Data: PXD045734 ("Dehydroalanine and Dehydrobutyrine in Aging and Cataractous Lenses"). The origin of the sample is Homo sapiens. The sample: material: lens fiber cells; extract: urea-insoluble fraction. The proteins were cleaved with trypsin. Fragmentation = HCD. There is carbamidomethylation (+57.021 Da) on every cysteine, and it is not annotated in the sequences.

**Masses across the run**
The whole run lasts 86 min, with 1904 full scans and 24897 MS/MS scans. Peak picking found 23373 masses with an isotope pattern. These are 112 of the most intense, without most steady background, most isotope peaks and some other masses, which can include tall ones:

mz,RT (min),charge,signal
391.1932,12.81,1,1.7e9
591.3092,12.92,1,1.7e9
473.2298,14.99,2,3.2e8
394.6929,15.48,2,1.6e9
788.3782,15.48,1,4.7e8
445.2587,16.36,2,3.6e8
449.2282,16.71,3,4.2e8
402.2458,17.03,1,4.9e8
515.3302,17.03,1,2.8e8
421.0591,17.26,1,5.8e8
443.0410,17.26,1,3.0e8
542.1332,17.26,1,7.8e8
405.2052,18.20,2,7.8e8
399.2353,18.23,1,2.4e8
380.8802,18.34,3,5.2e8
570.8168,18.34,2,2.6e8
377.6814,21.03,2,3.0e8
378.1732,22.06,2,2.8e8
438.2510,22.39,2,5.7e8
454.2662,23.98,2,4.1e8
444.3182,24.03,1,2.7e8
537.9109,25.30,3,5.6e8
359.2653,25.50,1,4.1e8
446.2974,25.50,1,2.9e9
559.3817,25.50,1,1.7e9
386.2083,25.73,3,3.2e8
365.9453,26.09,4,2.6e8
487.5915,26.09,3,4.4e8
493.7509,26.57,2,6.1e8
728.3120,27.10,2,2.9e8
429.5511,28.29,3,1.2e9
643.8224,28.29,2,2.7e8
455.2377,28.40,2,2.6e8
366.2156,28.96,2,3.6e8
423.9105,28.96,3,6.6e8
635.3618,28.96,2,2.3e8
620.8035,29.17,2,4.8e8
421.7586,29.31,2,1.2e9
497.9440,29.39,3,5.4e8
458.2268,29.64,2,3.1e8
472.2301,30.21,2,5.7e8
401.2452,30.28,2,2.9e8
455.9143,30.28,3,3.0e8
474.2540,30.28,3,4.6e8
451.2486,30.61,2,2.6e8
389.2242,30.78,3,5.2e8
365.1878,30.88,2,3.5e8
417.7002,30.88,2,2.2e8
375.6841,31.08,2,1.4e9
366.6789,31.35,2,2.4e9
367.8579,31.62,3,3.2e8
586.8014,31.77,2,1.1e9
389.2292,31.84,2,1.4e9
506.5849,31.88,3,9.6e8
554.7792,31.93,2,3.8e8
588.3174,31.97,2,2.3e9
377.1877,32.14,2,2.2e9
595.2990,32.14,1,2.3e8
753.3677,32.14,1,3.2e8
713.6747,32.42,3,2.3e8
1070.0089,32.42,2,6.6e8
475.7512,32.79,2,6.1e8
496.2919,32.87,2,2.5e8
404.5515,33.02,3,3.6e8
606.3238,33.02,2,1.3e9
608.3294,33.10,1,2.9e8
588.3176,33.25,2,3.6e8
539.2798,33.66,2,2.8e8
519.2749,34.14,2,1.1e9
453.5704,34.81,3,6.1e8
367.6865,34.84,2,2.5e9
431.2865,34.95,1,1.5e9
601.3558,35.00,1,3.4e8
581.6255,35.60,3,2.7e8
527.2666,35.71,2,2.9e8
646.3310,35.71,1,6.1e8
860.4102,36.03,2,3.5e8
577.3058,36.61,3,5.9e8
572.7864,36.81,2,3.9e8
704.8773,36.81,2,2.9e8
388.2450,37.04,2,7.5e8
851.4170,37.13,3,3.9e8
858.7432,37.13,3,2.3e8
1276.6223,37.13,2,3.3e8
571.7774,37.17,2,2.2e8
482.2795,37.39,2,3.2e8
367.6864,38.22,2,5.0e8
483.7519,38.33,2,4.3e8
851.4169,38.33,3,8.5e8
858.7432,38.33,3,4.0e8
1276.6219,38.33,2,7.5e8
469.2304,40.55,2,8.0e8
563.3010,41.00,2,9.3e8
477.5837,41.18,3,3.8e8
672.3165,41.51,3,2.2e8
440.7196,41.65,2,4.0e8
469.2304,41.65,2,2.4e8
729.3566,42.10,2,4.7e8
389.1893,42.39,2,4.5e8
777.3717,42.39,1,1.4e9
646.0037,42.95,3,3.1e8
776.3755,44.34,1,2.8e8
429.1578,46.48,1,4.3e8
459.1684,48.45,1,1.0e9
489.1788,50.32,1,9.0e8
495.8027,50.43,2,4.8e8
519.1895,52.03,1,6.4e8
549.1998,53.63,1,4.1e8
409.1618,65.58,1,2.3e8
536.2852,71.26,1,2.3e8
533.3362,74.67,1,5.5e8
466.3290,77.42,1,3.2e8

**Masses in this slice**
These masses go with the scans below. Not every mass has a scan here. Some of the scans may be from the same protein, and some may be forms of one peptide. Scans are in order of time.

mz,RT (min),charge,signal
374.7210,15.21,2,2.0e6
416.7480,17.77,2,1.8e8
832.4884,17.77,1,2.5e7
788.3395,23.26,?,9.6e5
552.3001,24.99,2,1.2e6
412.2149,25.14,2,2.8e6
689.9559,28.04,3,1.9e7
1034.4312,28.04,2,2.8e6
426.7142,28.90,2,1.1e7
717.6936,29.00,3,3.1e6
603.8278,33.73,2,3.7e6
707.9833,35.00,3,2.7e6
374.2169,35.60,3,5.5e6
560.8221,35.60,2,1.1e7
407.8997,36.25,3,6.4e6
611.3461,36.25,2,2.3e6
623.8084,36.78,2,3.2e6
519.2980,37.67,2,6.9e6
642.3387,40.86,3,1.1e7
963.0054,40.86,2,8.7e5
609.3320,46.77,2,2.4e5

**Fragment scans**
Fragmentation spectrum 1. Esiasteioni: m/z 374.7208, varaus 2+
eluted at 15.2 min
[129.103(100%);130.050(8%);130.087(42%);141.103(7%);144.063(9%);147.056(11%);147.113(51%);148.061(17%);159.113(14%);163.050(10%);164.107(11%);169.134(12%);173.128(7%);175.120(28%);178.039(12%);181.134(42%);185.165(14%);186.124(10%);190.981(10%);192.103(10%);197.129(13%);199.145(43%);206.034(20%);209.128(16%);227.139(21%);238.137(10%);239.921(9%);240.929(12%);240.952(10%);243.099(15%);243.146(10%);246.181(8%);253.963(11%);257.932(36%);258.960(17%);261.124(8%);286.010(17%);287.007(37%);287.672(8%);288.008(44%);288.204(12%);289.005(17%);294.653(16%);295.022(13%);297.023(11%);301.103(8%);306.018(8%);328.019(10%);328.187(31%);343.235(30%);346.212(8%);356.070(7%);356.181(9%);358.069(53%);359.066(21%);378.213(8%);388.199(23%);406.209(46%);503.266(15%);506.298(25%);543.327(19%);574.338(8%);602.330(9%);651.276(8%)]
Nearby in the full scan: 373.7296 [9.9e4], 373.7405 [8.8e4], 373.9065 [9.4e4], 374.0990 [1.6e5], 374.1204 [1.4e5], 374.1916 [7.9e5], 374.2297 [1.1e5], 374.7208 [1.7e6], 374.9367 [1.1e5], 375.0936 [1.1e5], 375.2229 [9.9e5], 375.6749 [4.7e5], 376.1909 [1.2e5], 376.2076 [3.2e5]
Top hit: GGKYPVK
Reliability: 0.95
Next best: nothing close
Assigned peaks: 129.10 [y1-18] | 130.09 [y1-17] | 147.11 [y1] | 243.15 [b3] | 246.18 [y2] | 343.24 [y3] | 346.21 [y6^2+] | 378.21 [a4] | 388.20 [b4-18] | 406.21 [b4] | 503.27 [b5] | 506.30 [y4] | 574.34 [a6] | 602.33 [b6]

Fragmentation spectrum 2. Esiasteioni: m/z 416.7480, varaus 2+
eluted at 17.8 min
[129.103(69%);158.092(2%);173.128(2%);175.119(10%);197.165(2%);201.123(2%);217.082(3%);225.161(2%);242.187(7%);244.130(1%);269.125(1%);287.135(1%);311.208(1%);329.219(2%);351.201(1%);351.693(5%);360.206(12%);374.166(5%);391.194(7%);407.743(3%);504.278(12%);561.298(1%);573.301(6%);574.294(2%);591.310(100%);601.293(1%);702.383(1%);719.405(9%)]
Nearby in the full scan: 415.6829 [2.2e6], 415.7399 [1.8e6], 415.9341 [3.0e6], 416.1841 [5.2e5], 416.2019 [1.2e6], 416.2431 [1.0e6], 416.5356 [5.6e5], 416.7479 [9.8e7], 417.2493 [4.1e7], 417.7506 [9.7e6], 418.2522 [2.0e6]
Top hit: LKSISER
Reliability: 0.99
Next best: nothing close
Assigned peaks: 158.09 [y1-17] | 173.13 [int(SI-28)] | 175.12 [y1] | 201.12 [int(SI)] | 217.08 [int(SE)] | 225.16 [b2-17] | 242.19 [b2] | 244.13 [y4-17^2+] | 287.14 [y2-17] | 311.21 [b3-18] | 329.22 [b3] | 351.20 [y6-18^2+] | 351.69 [y6-17^2+] | 360.21 [y6^2+] | 374.17 [y3-17] | 391.19 [y3] | 407.74 [prec-18^2+] | 504.28 [y4] | 573.30 [y5-18] | 591.31 [y5] | 702.38 [y6-17] | 719.41 [y6]

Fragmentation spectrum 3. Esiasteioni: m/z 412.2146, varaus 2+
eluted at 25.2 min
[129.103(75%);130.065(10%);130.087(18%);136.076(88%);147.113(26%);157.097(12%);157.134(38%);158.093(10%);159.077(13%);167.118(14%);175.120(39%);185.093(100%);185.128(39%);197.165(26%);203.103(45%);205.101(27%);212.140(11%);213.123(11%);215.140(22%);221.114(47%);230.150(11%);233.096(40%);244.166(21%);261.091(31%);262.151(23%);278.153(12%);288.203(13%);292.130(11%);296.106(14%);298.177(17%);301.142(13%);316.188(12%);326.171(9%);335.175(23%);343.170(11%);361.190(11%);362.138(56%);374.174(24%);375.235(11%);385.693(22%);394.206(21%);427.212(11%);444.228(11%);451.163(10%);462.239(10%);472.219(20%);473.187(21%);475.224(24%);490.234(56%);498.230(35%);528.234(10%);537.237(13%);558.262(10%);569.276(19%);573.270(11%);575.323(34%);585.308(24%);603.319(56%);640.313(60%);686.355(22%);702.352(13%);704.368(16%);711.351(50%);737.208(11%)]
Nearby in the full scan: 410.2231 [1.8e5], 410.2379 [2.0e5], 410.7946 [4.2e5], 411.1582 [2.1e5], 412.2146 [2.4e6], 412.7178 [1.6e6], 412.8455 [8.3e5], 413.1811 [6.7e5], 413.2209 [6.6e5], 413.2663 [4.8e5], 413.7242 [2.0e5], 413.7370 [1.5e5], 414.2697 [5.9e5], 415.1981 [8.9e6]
Top hit: KTMELTT
Reliability: 0.98
Next best: nothing close
Assigned peaks: 203.10 [y2-18] | 212.14 [b2-18] | 213.12 [b2-17] | 221.11 [y2] | 230.15 [b2] | 316.19 [y3-18] | 361.19 [b3] | 362.14 [int(TME)] | 374.17 [int(MEL)] | 462.24 [a4] | 472.22 [b4-18] | 475.22 [int(TMEL)] | 490.23 [b4] | 575.32 [a5] | 585.31 [b5-18] | 603.32 [b5] | 686.36 [b6-18] | 704.37 [b6]

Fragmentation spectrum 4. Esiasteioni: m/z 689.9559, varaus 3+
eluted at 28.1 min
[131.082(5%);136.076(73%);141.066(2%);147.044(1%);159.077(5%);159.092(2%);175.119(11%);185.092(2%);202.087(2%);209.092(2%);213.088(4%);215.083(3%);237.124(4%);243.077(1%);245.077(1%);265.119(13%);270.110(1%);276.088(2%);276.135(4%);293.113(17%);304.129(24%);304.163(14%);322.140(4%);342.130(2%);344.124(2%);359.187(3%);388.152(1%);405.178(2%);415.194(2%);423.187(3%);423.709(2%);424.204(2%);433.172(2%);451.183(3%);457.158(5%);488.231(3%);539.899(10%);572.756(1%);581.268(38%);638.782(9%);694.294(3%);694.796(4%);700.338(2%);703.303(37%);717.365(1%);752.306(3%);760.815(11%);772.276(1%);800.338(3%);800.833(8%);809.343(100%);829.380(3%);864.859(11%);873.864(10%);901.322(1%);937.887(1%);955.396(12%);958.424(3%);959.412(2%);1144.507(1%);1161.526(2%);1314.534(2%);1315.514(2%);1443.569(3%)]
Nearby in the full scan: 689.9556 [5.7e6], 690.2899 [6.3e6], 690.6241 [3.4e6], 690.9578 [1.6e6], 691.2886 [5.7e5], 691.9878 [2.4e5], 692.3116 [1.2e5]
Top hit: GTYEPDEDWEEQREER
Reliability: 0.99
Next best: nothing close
Assigned peaks: 131.08 [a2] | 136.08 [immonium Y] | 141.07 [b2-18] | 159.08 [b2] | 159.09 [immonium W] | 175.12 [y1] | 185.09 [int(PD-28)] | 213.09 [int(PD)] | 237.12 [int(TY-28)] | 245.08 [int(DE)] | 265.12 [int(TY)] | 293.11 [int(YE)] | 304.13 [b3-18] | 304.16 [y2] | 322.14 [b3] | 342.13 [int(EPD)] | 359.19 [y5^2+] | 415.19 [y3-18] | 423.19 [a4] | 423.71 [y6^2+] | 433.17 [b4-18] | 451.18 [b4] | 457.16 [int(PDED)] | 488.23 [y7^2+] | 572.76 [y8-17^2+] | 581.27 [y8^2+] | 638.78 [y9^2+] | 694.29 [y10-18^2+] | 694.80 [y10-17^2+] | 700.34 [y5-17] | 703.30 [y10^2+] | 717.37 [y5] | 752.31 [y11-17^2+] | 760.82 [y11^2+] | 772.28 [int(PDEDWE)] | 800.34 [y12-18^2+] | 800.83 [y12-17^2+] | 809.34 [y12^2+] | 829.38 [y6-17] | 864.86 [y13-18^2+] | 873.86 [y13^2+] | 955.40 [y14^2+] | 958.42 [y7-17] | 1144.51 [y8-17] | 1161.53 [y8]

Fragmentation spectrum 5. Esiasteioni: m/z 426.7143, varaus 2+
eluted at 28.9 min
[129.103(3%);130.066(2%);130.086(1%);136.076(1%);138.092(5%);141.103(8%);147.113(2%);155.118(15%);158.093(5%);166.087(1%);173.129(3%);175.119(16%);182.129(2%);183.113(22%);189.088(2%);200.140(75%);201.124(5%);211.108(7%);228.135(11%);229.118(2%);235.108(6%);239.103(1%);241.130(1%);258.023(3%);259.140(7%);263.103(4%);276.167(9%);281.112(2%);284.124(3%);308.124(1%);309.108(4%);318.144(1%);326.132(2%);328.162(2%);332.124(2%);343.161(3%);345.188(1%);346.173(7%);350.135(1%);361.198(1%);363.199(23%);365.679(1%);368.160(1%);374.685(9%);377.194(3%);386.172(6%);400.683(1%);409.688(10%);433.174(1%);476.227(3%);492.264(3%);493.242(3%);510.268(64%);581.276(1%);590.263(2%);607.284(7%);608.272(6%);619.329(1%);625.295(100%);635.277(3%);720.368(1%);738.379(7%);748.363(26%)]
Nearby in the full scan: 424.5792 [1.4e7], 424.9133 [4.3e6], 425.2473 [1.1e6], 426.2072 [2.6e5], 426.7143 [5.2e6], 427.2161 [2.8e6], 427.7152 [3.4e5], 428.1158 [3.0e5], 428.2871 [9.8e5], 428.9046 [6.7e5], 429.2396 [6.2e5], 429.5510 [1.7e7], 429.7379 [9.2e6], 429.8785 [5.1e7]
Top hit: NLN(deam)FSTR
Reliability: 0.99
Next best: nothing close
Assigned peaks: 158.09 [y1-17] | 175.12 [y1] | 189.09 [int(ST)] | 200.14 [a2] | 201.12 [int(LN(deam)-28)] | 211.11 [b2-17] | 228.14 [b2] | 229.12 [int(LN(deam))] | 235.11 [int(FS)] | 259.14 [y2-17] | 263.10 [int(N(deam)F)] | 276.17 [y2] | 326.13 [b3-17] | 332.12 [int(N(deam)FS-18)] | 343.16 [b3] | 345.19 [y3-18] | 346.17 [y3-17] | 350.14 [int(N(deam)FS)] | 363.20 [y3] | 493.24 [y4-17] | 510.27 [y4] | 607.28 [y5-18] | 608.27 [y5-17] | 625.30 [y5] | 720.37 [y6-18] | 738.38 [y6]

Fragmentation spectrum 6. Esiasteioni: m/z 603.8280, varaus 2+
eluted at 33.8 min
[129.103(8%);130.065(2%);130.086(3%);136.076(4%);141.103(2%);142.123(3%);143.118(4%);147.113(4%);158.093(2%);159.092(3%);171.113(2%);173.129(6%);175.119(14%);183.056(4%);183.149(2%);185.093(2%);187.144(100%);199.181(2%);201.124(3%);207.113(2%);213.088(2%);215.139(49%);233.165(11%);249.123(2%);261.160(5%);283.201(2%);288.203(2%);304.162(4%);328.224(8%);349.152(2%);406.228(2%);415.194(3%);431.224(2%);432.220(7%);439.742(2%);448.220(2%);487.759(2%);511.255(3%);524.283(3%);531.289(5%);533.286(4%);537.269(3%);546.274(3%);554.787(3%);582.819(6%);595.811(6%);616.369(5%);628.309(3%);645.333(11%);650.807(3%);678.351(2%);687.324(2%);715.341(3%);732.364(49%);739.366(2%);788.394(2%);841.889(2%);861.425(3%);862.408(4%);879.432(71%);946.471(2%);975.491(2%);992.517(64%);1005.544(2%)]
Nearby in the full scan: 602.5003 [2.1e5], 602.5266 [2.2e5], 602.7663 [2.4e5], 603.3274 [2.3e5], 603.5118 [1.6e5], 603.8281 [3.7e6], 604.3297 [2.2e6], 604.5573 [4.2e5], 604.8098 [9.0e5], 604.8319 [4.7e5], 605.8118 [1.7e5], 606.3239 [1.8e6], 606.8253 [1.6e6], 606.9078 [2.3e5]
Top hit: TIIFSNVQER
Reliability: 0.99
Next best: nothing close
Assigned peaks: 158.09 [y1-17] | 175.12 [y1] | 187.14 [a2] | 215.14 [b2] | 233.17 [int(IF-28)] | 261.16 [int(IF)] | 304.16 [y2] | 328.22 [b3] | 349.15 [int(FSN)] | 415.19 [y3-17] | 432.22 [y3] | 448.22 [int(FSNV)] | 487.76 [y8-18^2+] | 531.29 [y4] | 628.31 [y5-17] | 645.33 [y5] | 715.34 [y6-17] | 732.36 [y6] | 861.43 [y7-18] | 862.41 [y7-17] | 879.43 [y7] | 975.49 [y8-17] | 992.52 [y8]

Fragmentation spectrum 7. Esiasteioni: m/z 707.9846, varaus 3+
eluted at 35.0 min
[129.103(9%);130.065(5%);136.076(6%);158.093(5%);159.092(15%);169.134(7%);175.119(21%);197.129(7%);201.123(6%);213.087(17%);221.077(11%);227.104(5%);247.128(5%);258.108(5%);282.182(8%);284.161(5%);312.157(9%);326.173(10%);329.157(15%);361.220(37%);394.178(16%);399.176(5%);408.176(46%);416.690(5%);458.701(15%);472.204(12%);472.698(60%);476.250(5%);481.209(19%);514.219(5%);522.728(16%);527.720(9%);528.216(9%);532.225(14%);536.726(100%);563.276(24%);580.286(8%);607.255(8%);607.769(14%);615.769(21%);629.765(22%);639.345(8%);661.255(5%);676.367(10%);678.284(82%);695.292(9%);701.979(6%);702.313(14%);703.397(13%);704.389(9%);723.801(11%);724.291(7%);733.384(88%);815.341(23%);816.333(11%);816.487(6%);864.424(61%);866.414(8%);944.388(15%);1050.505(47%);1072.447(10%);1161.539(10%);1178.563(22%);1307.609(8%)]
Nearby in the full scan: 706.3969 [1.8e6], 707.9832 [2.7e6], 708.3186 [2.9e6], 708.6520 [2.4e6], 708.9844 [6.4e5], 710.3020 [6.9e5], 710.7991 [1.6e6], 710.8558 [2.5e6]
Top hit: RGDYADHQ(deam)QWMGLSDSVR
Reliability: 0.99
Next best: nothing close
Assigned peaks: 136.08 [immonium Y] | 158.09 [y1-17] | 159.09 [immonium W] | 175.12 [y1] | 201.12 [int(LS)] | 258.11 [int(Q(deam)Q)] | 329.16 [b3] | 361.22 [y3] | 408.18 [b7^2+] | 472.70 [b8^2+] | 476.25 [y4] | 527.72 [b9-18^2+] | 528.22 [b9-17^2+] | 536.73 [b9^2+] | 563.28 [y5] | 629.77 [b10^2+] | 661.26 [b6-17] | 676.37 [y6] | 678.28 [b6] | 695.29 [b11^2+] | 701.98 [prec-18^3+] | 702.31 [prec-17^3+] | 723.80 [b12^2+] | 733.38 [y7] | 815.34 [b7] | 864.42 [y8] | 944.39 [b8] | 1050.51 [y9] | 1072.45 [b9] | 1161.54 [y10-17] | 1178.56 [y10] | 1307.61 [y11]

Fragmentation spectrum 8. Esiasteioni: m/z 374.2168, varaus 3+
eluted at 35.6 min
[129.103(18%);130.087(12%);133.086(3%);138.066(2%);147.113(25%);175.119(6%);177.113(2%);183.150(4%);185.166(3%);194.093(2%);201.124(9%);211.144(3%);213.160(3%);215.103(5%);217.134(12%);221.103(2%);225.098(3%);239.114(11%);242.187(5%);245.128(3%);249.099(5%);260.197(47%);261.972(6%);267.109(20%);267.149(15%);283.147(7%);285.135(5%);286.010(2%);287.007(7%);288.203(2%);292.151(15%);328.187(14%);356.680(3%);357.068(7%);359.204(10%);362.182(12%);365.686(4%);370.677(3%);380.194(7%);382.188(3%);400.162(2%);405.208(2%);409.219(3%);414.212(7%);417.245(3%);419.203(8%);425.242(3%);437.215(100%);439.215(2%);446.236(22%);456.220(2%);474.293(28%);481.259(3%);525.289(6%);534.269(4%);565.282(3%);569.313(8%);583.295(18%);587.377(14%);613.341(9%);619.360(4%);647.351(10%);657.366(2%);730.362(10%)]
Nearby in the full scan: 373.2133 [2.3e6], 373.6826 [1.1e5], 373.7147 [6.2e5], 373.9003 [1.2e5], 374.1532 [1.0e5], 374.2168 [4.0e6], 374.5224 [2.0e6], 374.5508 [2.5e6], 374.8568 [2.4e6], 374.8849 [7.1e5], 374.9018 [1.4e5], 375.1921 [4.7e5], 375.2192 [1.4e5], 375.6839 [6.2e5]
Top hit: HELGPLVDLK
Reliability: 0.99
Next best: nothing close
Assigned peaks: 129.10 [y1-18] | 130.09 [y1-17] | 147.11 [y1] | 183.15 [int(PL-28)] | 185.17 [int(LV-28)] | 211.14 [int(PL)] | 213.16 [int(LV)] | 215.10 [int(VD)] | 239.11 [a2] | 242.19 [y2-18] | 249.10 [b2-18] | 260.20 [y2] | 267.11 [b2] | 328.19 [int(LVD)] | 362.18 [b3-18] | 380.19 [b3] | 409.22 [a4] | 419.20 [b4-18] | 425.24 [int(PLVD)] | 437.22 [b4] | 474.29 [y4] | 534.27 [b5] | 587.38 [y5] | 619.36 [a6] | 647.35 [b6]

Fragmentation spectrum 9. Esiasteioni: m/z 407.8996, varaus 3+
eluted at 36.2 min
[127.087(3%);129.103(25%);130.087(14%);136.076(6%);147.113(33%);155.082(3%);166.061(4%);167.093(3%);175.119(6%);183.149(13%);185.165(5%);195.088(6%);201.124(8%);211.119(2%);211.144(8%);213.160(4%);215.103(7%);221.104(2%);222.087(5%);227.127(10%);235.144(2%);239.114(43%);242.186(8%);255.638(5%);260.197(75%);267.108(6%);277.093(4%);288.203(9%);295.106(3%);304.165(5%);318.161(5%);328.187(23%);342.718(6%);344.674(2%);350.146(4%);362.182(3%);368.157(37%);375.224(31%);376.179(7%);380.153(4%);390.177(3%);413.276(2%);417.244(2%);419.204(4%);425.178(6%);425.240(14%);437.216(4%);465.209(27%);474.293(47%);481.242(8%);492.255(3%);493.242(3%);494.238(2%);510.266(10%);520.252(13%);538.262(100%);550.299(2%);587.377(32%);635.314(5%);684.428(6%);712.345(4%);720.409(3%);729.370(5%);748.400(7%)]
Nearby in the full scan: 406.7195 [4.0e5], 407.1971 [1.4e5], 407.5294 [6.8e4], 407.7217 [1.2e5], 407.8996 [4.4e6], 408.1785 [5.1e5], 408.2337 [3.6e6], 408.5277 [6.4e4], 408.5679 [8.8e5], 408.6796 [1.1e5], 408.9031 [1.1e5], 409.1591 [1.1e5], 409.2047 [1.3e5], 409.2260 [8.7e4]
Compared with scan 8, this peptide measures about 101.05 Da heavier. Recurring here: scan 8's y1, y2, y4 and y5. Shifted by that mass: that scan's b2 to 368.16 (b3 here), b3 to 481.24 (b4 here), b4 to 538.26 (b5 here), b5 to 635.31 (b6 here), b6 to 748.40 (b7 here).
Top hit: THELGPLVDLK
Reliability: 0.99
Next best: nothing close
Assigned peaks: 127.09 [int(GP-28)] | 129.10 [y1-18] | 130.09 [y1-17] | 147.11 [y1] | 155.08 [int(GP)] | 183.15 [int(PL-28)] | 185.17 [int(LV-28)] | 211.12 [a2] | 211.14 [int(PL)] | 213.16 [int(LV)] | 215.10 [int(VD)] | 221.10 [b2-18] | 239.11 [b2] | 242.19 [y2-18] | 260.20 [y2] | 267.11 [int(HE)] | 318.16 [b6^2+] | 328.19 [int(LVD)] | 342.72 [y6^2+] | 350.15 [b3-18] | 368.16 [b3] | 375.22 [y3] | 425.24 [int(PLVD)] | 437.22 [int(HELG)] | 474.29 [y4] | 481.24 [b4] | 510.27 [a5] | 520.25 [b5-18] | 538.26 [b5] | 587.38 [y5] | 635.31 [b6] | 684.43 [y6] | 720.41 [a7] | 748.40 [b7]

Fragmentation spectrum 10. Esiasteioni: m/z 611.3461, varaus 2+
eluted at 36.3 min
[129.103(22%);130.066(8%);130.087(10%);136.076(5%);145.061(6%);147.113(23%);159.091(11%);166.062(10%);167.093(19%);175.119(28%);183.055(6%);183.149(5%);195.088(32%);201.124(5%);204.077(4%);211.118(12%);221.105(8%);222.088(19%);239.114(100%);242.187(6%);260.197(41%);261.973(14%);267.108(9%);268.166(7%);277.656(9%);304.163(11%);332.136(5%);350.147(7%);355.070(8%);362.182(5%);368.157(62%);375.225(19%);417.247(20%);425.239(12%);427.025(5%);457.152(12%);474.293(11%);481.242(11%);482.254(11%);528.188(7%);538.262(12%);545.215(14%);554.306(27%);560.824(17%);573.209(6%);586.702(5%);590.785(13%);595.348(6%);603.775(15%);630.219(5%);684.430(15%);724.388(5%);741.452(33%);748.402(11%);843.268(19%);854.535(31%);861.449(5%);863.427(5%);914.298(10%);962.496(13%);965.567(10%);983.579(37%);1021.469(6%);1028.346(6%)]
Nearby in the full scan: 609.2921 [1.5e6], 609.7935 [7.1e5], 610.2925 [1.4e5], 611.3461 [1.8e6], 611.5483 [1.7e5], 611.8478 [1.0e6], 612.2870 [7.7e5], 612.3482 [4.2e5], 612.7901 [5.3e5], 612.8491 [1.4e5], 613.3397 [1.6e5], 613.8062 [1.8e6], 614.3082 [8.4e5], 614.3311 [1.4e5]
Same neutral mass as scan 9, in a different charge state and at about the same time. Shared peaks include that scan's b4, b5, b7, y1, y2, y3, y4 and y6.
Top hit: THELGPLVDLK
Reliability: 0.99
Next best: nothing close
Assigned peaks: 129.10 [y1-18] | 130.09 [y1-17] | 147.11 [y1] | 211.12 [a2] | 221.11 [b2-18] | 239.11 [b2] | 242.19 [y2-18] | 260.20 [y2] | 267.11 [int(HE)] | 268.17 [int(LGP)] | 350.15 [b3-18] | 368.16 [b3] | 375.23 [y3] | 425.24 [int(PLVD)] | 474.29 [y4] | 481.24 [b4] | 538.26 [b5] | 560.82 [y10^2+] | 684.43 [y6] | 741.45 [y7] | 748.40 [b7] | 854.54 [y8] | 962.50 [b9] | 965.57 [y9-18] | 983.58 [y9]

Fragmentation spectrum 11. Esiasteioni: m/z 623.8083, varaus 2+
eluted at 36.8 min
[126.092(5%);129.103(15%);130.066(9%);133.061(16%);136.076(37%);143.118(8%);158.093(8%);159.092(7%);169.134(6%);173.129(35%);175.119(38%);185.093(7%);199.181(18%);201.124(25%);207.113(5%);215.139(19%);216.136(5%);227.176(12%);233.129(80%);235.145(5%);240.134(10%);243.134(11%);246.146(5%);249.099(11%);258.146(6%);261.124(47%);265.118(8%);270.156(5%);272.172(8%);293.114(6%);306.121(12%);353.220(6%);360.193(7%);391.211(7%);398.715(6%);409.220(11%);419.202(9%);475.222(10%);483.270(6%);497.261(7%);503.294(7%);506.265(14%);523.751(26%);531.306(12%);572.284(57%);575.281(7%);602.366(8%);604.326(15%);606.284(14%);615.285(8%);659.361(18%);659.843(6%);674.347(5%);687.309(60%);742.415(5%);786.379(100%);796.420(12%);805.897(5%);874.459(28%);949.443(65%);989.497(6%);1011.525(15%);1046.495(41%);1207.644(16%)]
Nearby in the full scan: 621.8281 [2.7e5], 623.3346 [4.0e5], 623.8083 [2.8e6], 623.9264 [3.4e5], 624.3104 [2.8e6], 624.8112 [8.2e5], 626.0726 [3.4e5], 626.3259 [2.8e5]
Top hit: LSPYVN(deam)YSFR
Reliability: 0.99
Next best: nothing close
Assigned peaks: 136.08 [immonium Y] | 158.09 [y1-17] | 173.13 [a2] | 175.12 [y1] | 185.09 [int(SP)] | 201.12 [b2] | 233.13 [int(PY-28)] | 261.12 [int(PY)] | 360.19 [int(PYV)] | 391.21 [y3-18] | 409.22 [y3] | 475.22 [y7^2+] | 523.75 [y8^2+] | 572.28 [y4] | 687.31 [y5] | 786.38 [y6] | 949.44 [y7] | 1046.50 [y8]

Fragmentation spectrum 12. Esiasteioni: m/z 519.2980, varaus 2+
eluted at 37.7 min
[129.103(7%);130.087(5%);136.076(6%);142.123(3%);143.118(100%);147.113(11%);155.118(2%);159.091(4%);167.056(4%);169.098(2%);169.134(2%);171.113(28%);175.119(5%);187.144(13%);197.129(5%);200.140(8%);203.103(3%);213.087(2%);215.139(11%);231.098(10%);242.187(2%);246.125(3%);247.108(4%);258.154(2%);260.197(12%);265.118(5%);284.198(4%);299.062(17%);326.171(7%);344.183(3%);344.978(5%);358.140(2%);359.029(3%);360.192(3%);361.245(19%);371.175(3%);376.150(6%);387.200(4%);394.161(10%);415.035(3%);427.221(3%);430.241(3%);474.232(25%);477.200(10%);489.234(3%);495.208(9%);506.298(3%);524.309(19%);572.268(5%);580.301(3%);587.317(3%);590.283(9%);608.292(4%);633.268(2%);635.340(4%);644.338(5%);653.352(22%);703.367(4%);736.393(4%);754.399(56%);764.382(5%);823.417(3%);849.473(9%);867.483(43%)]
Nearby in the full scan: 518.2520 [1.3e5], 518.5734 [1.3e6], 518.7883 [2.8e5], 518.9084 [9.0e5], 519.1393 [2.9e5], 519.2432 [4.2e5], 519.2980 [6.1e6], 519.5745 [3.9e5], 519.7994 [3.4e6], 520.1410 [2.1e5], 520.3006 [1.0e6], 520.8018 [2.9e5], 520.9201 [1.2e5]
Top hit: GILTEYTLK
Reliability: 0.99
Next best: nothing close
Assigned peaks: 129.10 [y1-18] | 130.09 [y1-17] | 136.08 [immonium Y] | 143.12 [a2] | 147.11 [y1] | 171.11 [b2] | 187.14 [int(LT-28)] | 197.13 [int(LT-18)] | 203.10 [int(TE-28)] | 213.09 [int(TE-18)] | 215.14 [int(LT)] | 231.10 [int(TE)] | 242.19 [y2-18] | 247.11 [int(YT-18)] | 260.20 [y2] | 265.12 [int(YT)] | 284.20 [b3] | 326.17 [int(LTE-18)] | 344.18 [int(LTE)] | 361.25 [y3] | 376.15 [int(TEY-18)] | 394.16 [int(TEY)] | 495.21 [int(TEYT)] | 506.30 [y4-18] | 524.31 [y4] | 635.34 [y5-18] | 653.35 [y5] | 736.39 [y6-18] | 754.40 [y6] | 849.47 [y7-18] | 867.48 [y7]

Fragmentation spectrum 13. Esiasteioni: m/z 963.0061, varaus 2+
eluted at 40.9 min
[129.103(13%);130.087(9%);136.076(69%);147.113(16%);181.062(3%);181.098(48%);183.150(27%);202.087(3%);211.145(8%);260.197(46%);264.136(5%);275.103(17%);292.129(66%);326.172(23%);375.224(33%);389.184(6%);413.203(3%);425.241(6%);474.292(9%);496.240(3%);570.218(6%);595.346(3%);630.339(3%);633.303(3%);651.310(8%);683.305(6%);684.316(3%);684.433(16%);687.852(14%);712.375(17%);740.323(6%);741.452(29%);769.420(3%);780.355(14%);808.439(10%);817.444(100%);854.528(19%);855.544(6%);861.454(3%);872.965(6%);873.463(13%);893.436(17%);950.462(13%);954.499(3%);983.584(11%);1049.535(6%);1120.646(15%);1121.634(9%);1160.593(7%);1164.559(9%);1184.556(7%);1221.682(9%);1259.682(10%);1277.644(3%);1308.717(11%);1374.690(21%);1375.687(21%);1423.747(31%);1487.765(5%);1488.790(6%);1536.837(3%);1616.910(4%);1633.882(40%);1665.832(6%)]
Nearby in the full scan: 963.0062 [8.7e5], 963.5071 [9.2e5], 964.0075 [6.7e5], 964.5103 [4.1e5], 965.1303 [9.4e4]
Compared with scan 10, this peptide measures about 703.32 Da heavier. The peaks in common include scan 10's y1, y2, y3, y4, y6, y7, y8 and y9. Shifted by that mass: that scan's b4 to 1184.56 (b10 here), b9 to 1665.83 (b15 here).
Top hit: YQPIN(deam)STHELGPLVDLK
Reliability: 0.99
Next best: nothing close
Assigned peaks: 129.10 [y1-18] | 130.09 [y1-17] | 136.08 [immonium Y] | 147.11 [y1] | 183.15 [int(PI-28)] | 211.15 [int(PI)] | 260.20 [y2] | 264.14 [a2] | 275.10 [b2-17] | 292.13 [b2] | 326.17 [int(PIN(deam))] | 375.22 [y3] | 389.18 [b3] | 413.20 [int(PIN(deam)S)] | 425.24 [int(PLVD)] | 474.29 [y4] | 651.31 [int(PIN(deam)STH)] | 684.43 [y6] | 712.38 [y13^2+] | 741.45 [y7] | 808.44 [y15-18^2+] | 817.44 [y15^2+] | 854.53 [y8] | 872.97 [y16-17^2+] | 954.50 [prec-17^2+] | 983.58 [y9] | 1120.65 [y10] | 1184.56 [b10] | 1221.68 [y11] | 1308.72 [y12] | 1423.75 [y13] | 1536.84 [y14] | 1633.88 [y15] | 1665.83 [b15]

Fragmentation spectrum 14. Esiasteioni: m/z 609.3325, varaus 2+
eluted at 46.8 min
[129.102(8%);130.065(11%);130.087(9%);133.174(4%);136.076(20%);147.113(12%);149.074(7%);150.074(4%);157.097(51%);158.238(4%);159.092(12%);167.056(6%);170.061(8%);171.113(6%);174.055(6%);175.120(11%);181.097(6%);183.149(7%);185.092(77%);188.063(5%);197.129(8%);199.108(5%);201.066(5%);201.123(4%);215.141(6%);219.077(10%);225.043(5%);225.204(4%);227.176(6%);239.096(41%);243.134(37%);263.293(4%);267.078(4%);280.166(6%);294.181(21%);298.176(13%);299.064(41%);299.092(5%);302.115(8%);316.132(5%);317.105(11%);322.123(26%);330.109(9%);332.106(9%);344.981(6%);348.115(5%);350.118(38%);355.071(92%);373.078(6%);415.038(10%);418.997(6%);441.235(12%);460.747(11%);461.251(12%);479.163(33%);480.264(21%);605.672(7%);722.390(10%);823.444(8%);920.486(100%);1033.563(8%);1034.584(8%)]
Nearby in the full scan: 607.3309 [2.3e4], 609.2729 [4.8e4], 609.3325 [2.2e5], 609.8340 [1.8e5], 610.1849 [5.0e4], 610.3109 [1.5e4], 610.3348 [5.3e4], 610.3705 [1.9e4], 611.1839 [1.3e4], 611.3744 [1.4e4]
Top hit: SPLPTIEWFK
Reliability: 0.99
Next best: nothing close
Assigned peaks: 129.10 [y1-18] | 130.09 [y1-17] | 147.11 [y1] | 157.10 [a2] | 159.09 [immonium W] | 185.09 [b2] | 280.17 [b3-18] | 294.18 [y2] | 298.18 [b3] | 441.24 [int(PTIE)] | 460.75 [y7^2+] | 461.25 [y7^2+ isotope] | 480.26 [y3] | 722.39 [y5] | 823.44 [y6] | 920.49 [y7] | 1033.56 [y8]

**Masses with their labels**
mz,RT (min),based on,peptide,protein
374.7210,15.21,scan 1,GGKYPVK,NRCAM
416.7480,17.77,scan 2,LKSISER,MIP
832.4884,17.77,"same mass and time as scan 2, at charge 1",LKSISER,MIP
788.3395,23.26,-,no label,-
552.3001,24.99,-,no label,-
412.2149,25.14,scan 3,KTMELTT,AQP5
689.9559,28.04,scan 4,GTYEPDEDWEEQREER,AQP5
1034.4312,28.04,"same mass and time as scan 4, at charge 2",GTYEPDEDWEEQREER,AQP5
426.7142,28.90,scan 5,NLN(deam)FSTR,NRCAM
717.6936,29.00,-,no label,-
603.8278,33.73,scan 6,TIIFSNVQER,NRCAM
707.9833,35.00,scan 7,RGDYADHQ(deam)QWMGLSDSVR,CRYGD
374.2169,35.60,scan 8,HELGPLVDLK,NRCAM
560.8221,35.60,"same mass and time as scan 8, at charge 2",HELGPLVDLK,NRCAM
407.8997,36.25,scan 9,THELGPLVDLK,NRCAM
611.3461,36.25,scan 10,THELGPLVDLK,NRCAM
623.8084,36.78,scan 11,LSPYVN(deam)YSFR,NRCAM
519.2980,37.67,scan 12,GILTEYTLK,NRCAM
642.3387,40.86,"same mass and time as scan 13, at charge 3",YQPIN(deam)STHELGPLVDLK,NRCAM
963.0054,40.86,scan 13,YQPIN(deam)STHELGPLVDLK,NRCAM
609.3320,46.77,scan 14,SPLPTIEWFK,NRCAM

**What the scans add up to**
- Scans 1, 5, 6, 8, 9, 10, 11, 12, 13 and 14: 9 peptides of Neuronal cell adhesion molecule (NRCAM, Q92823). These scans cover residues 416-425, 481-490, 711-720, 980-1005, 1017-1023 and 1195-1201 of its 1304 residues.
- Scans 3 and 4: 2 peptides of Aquaporin-5 (AQP5, P55064). These scans cover residues 241-256 and 258-264 of its 265 residues.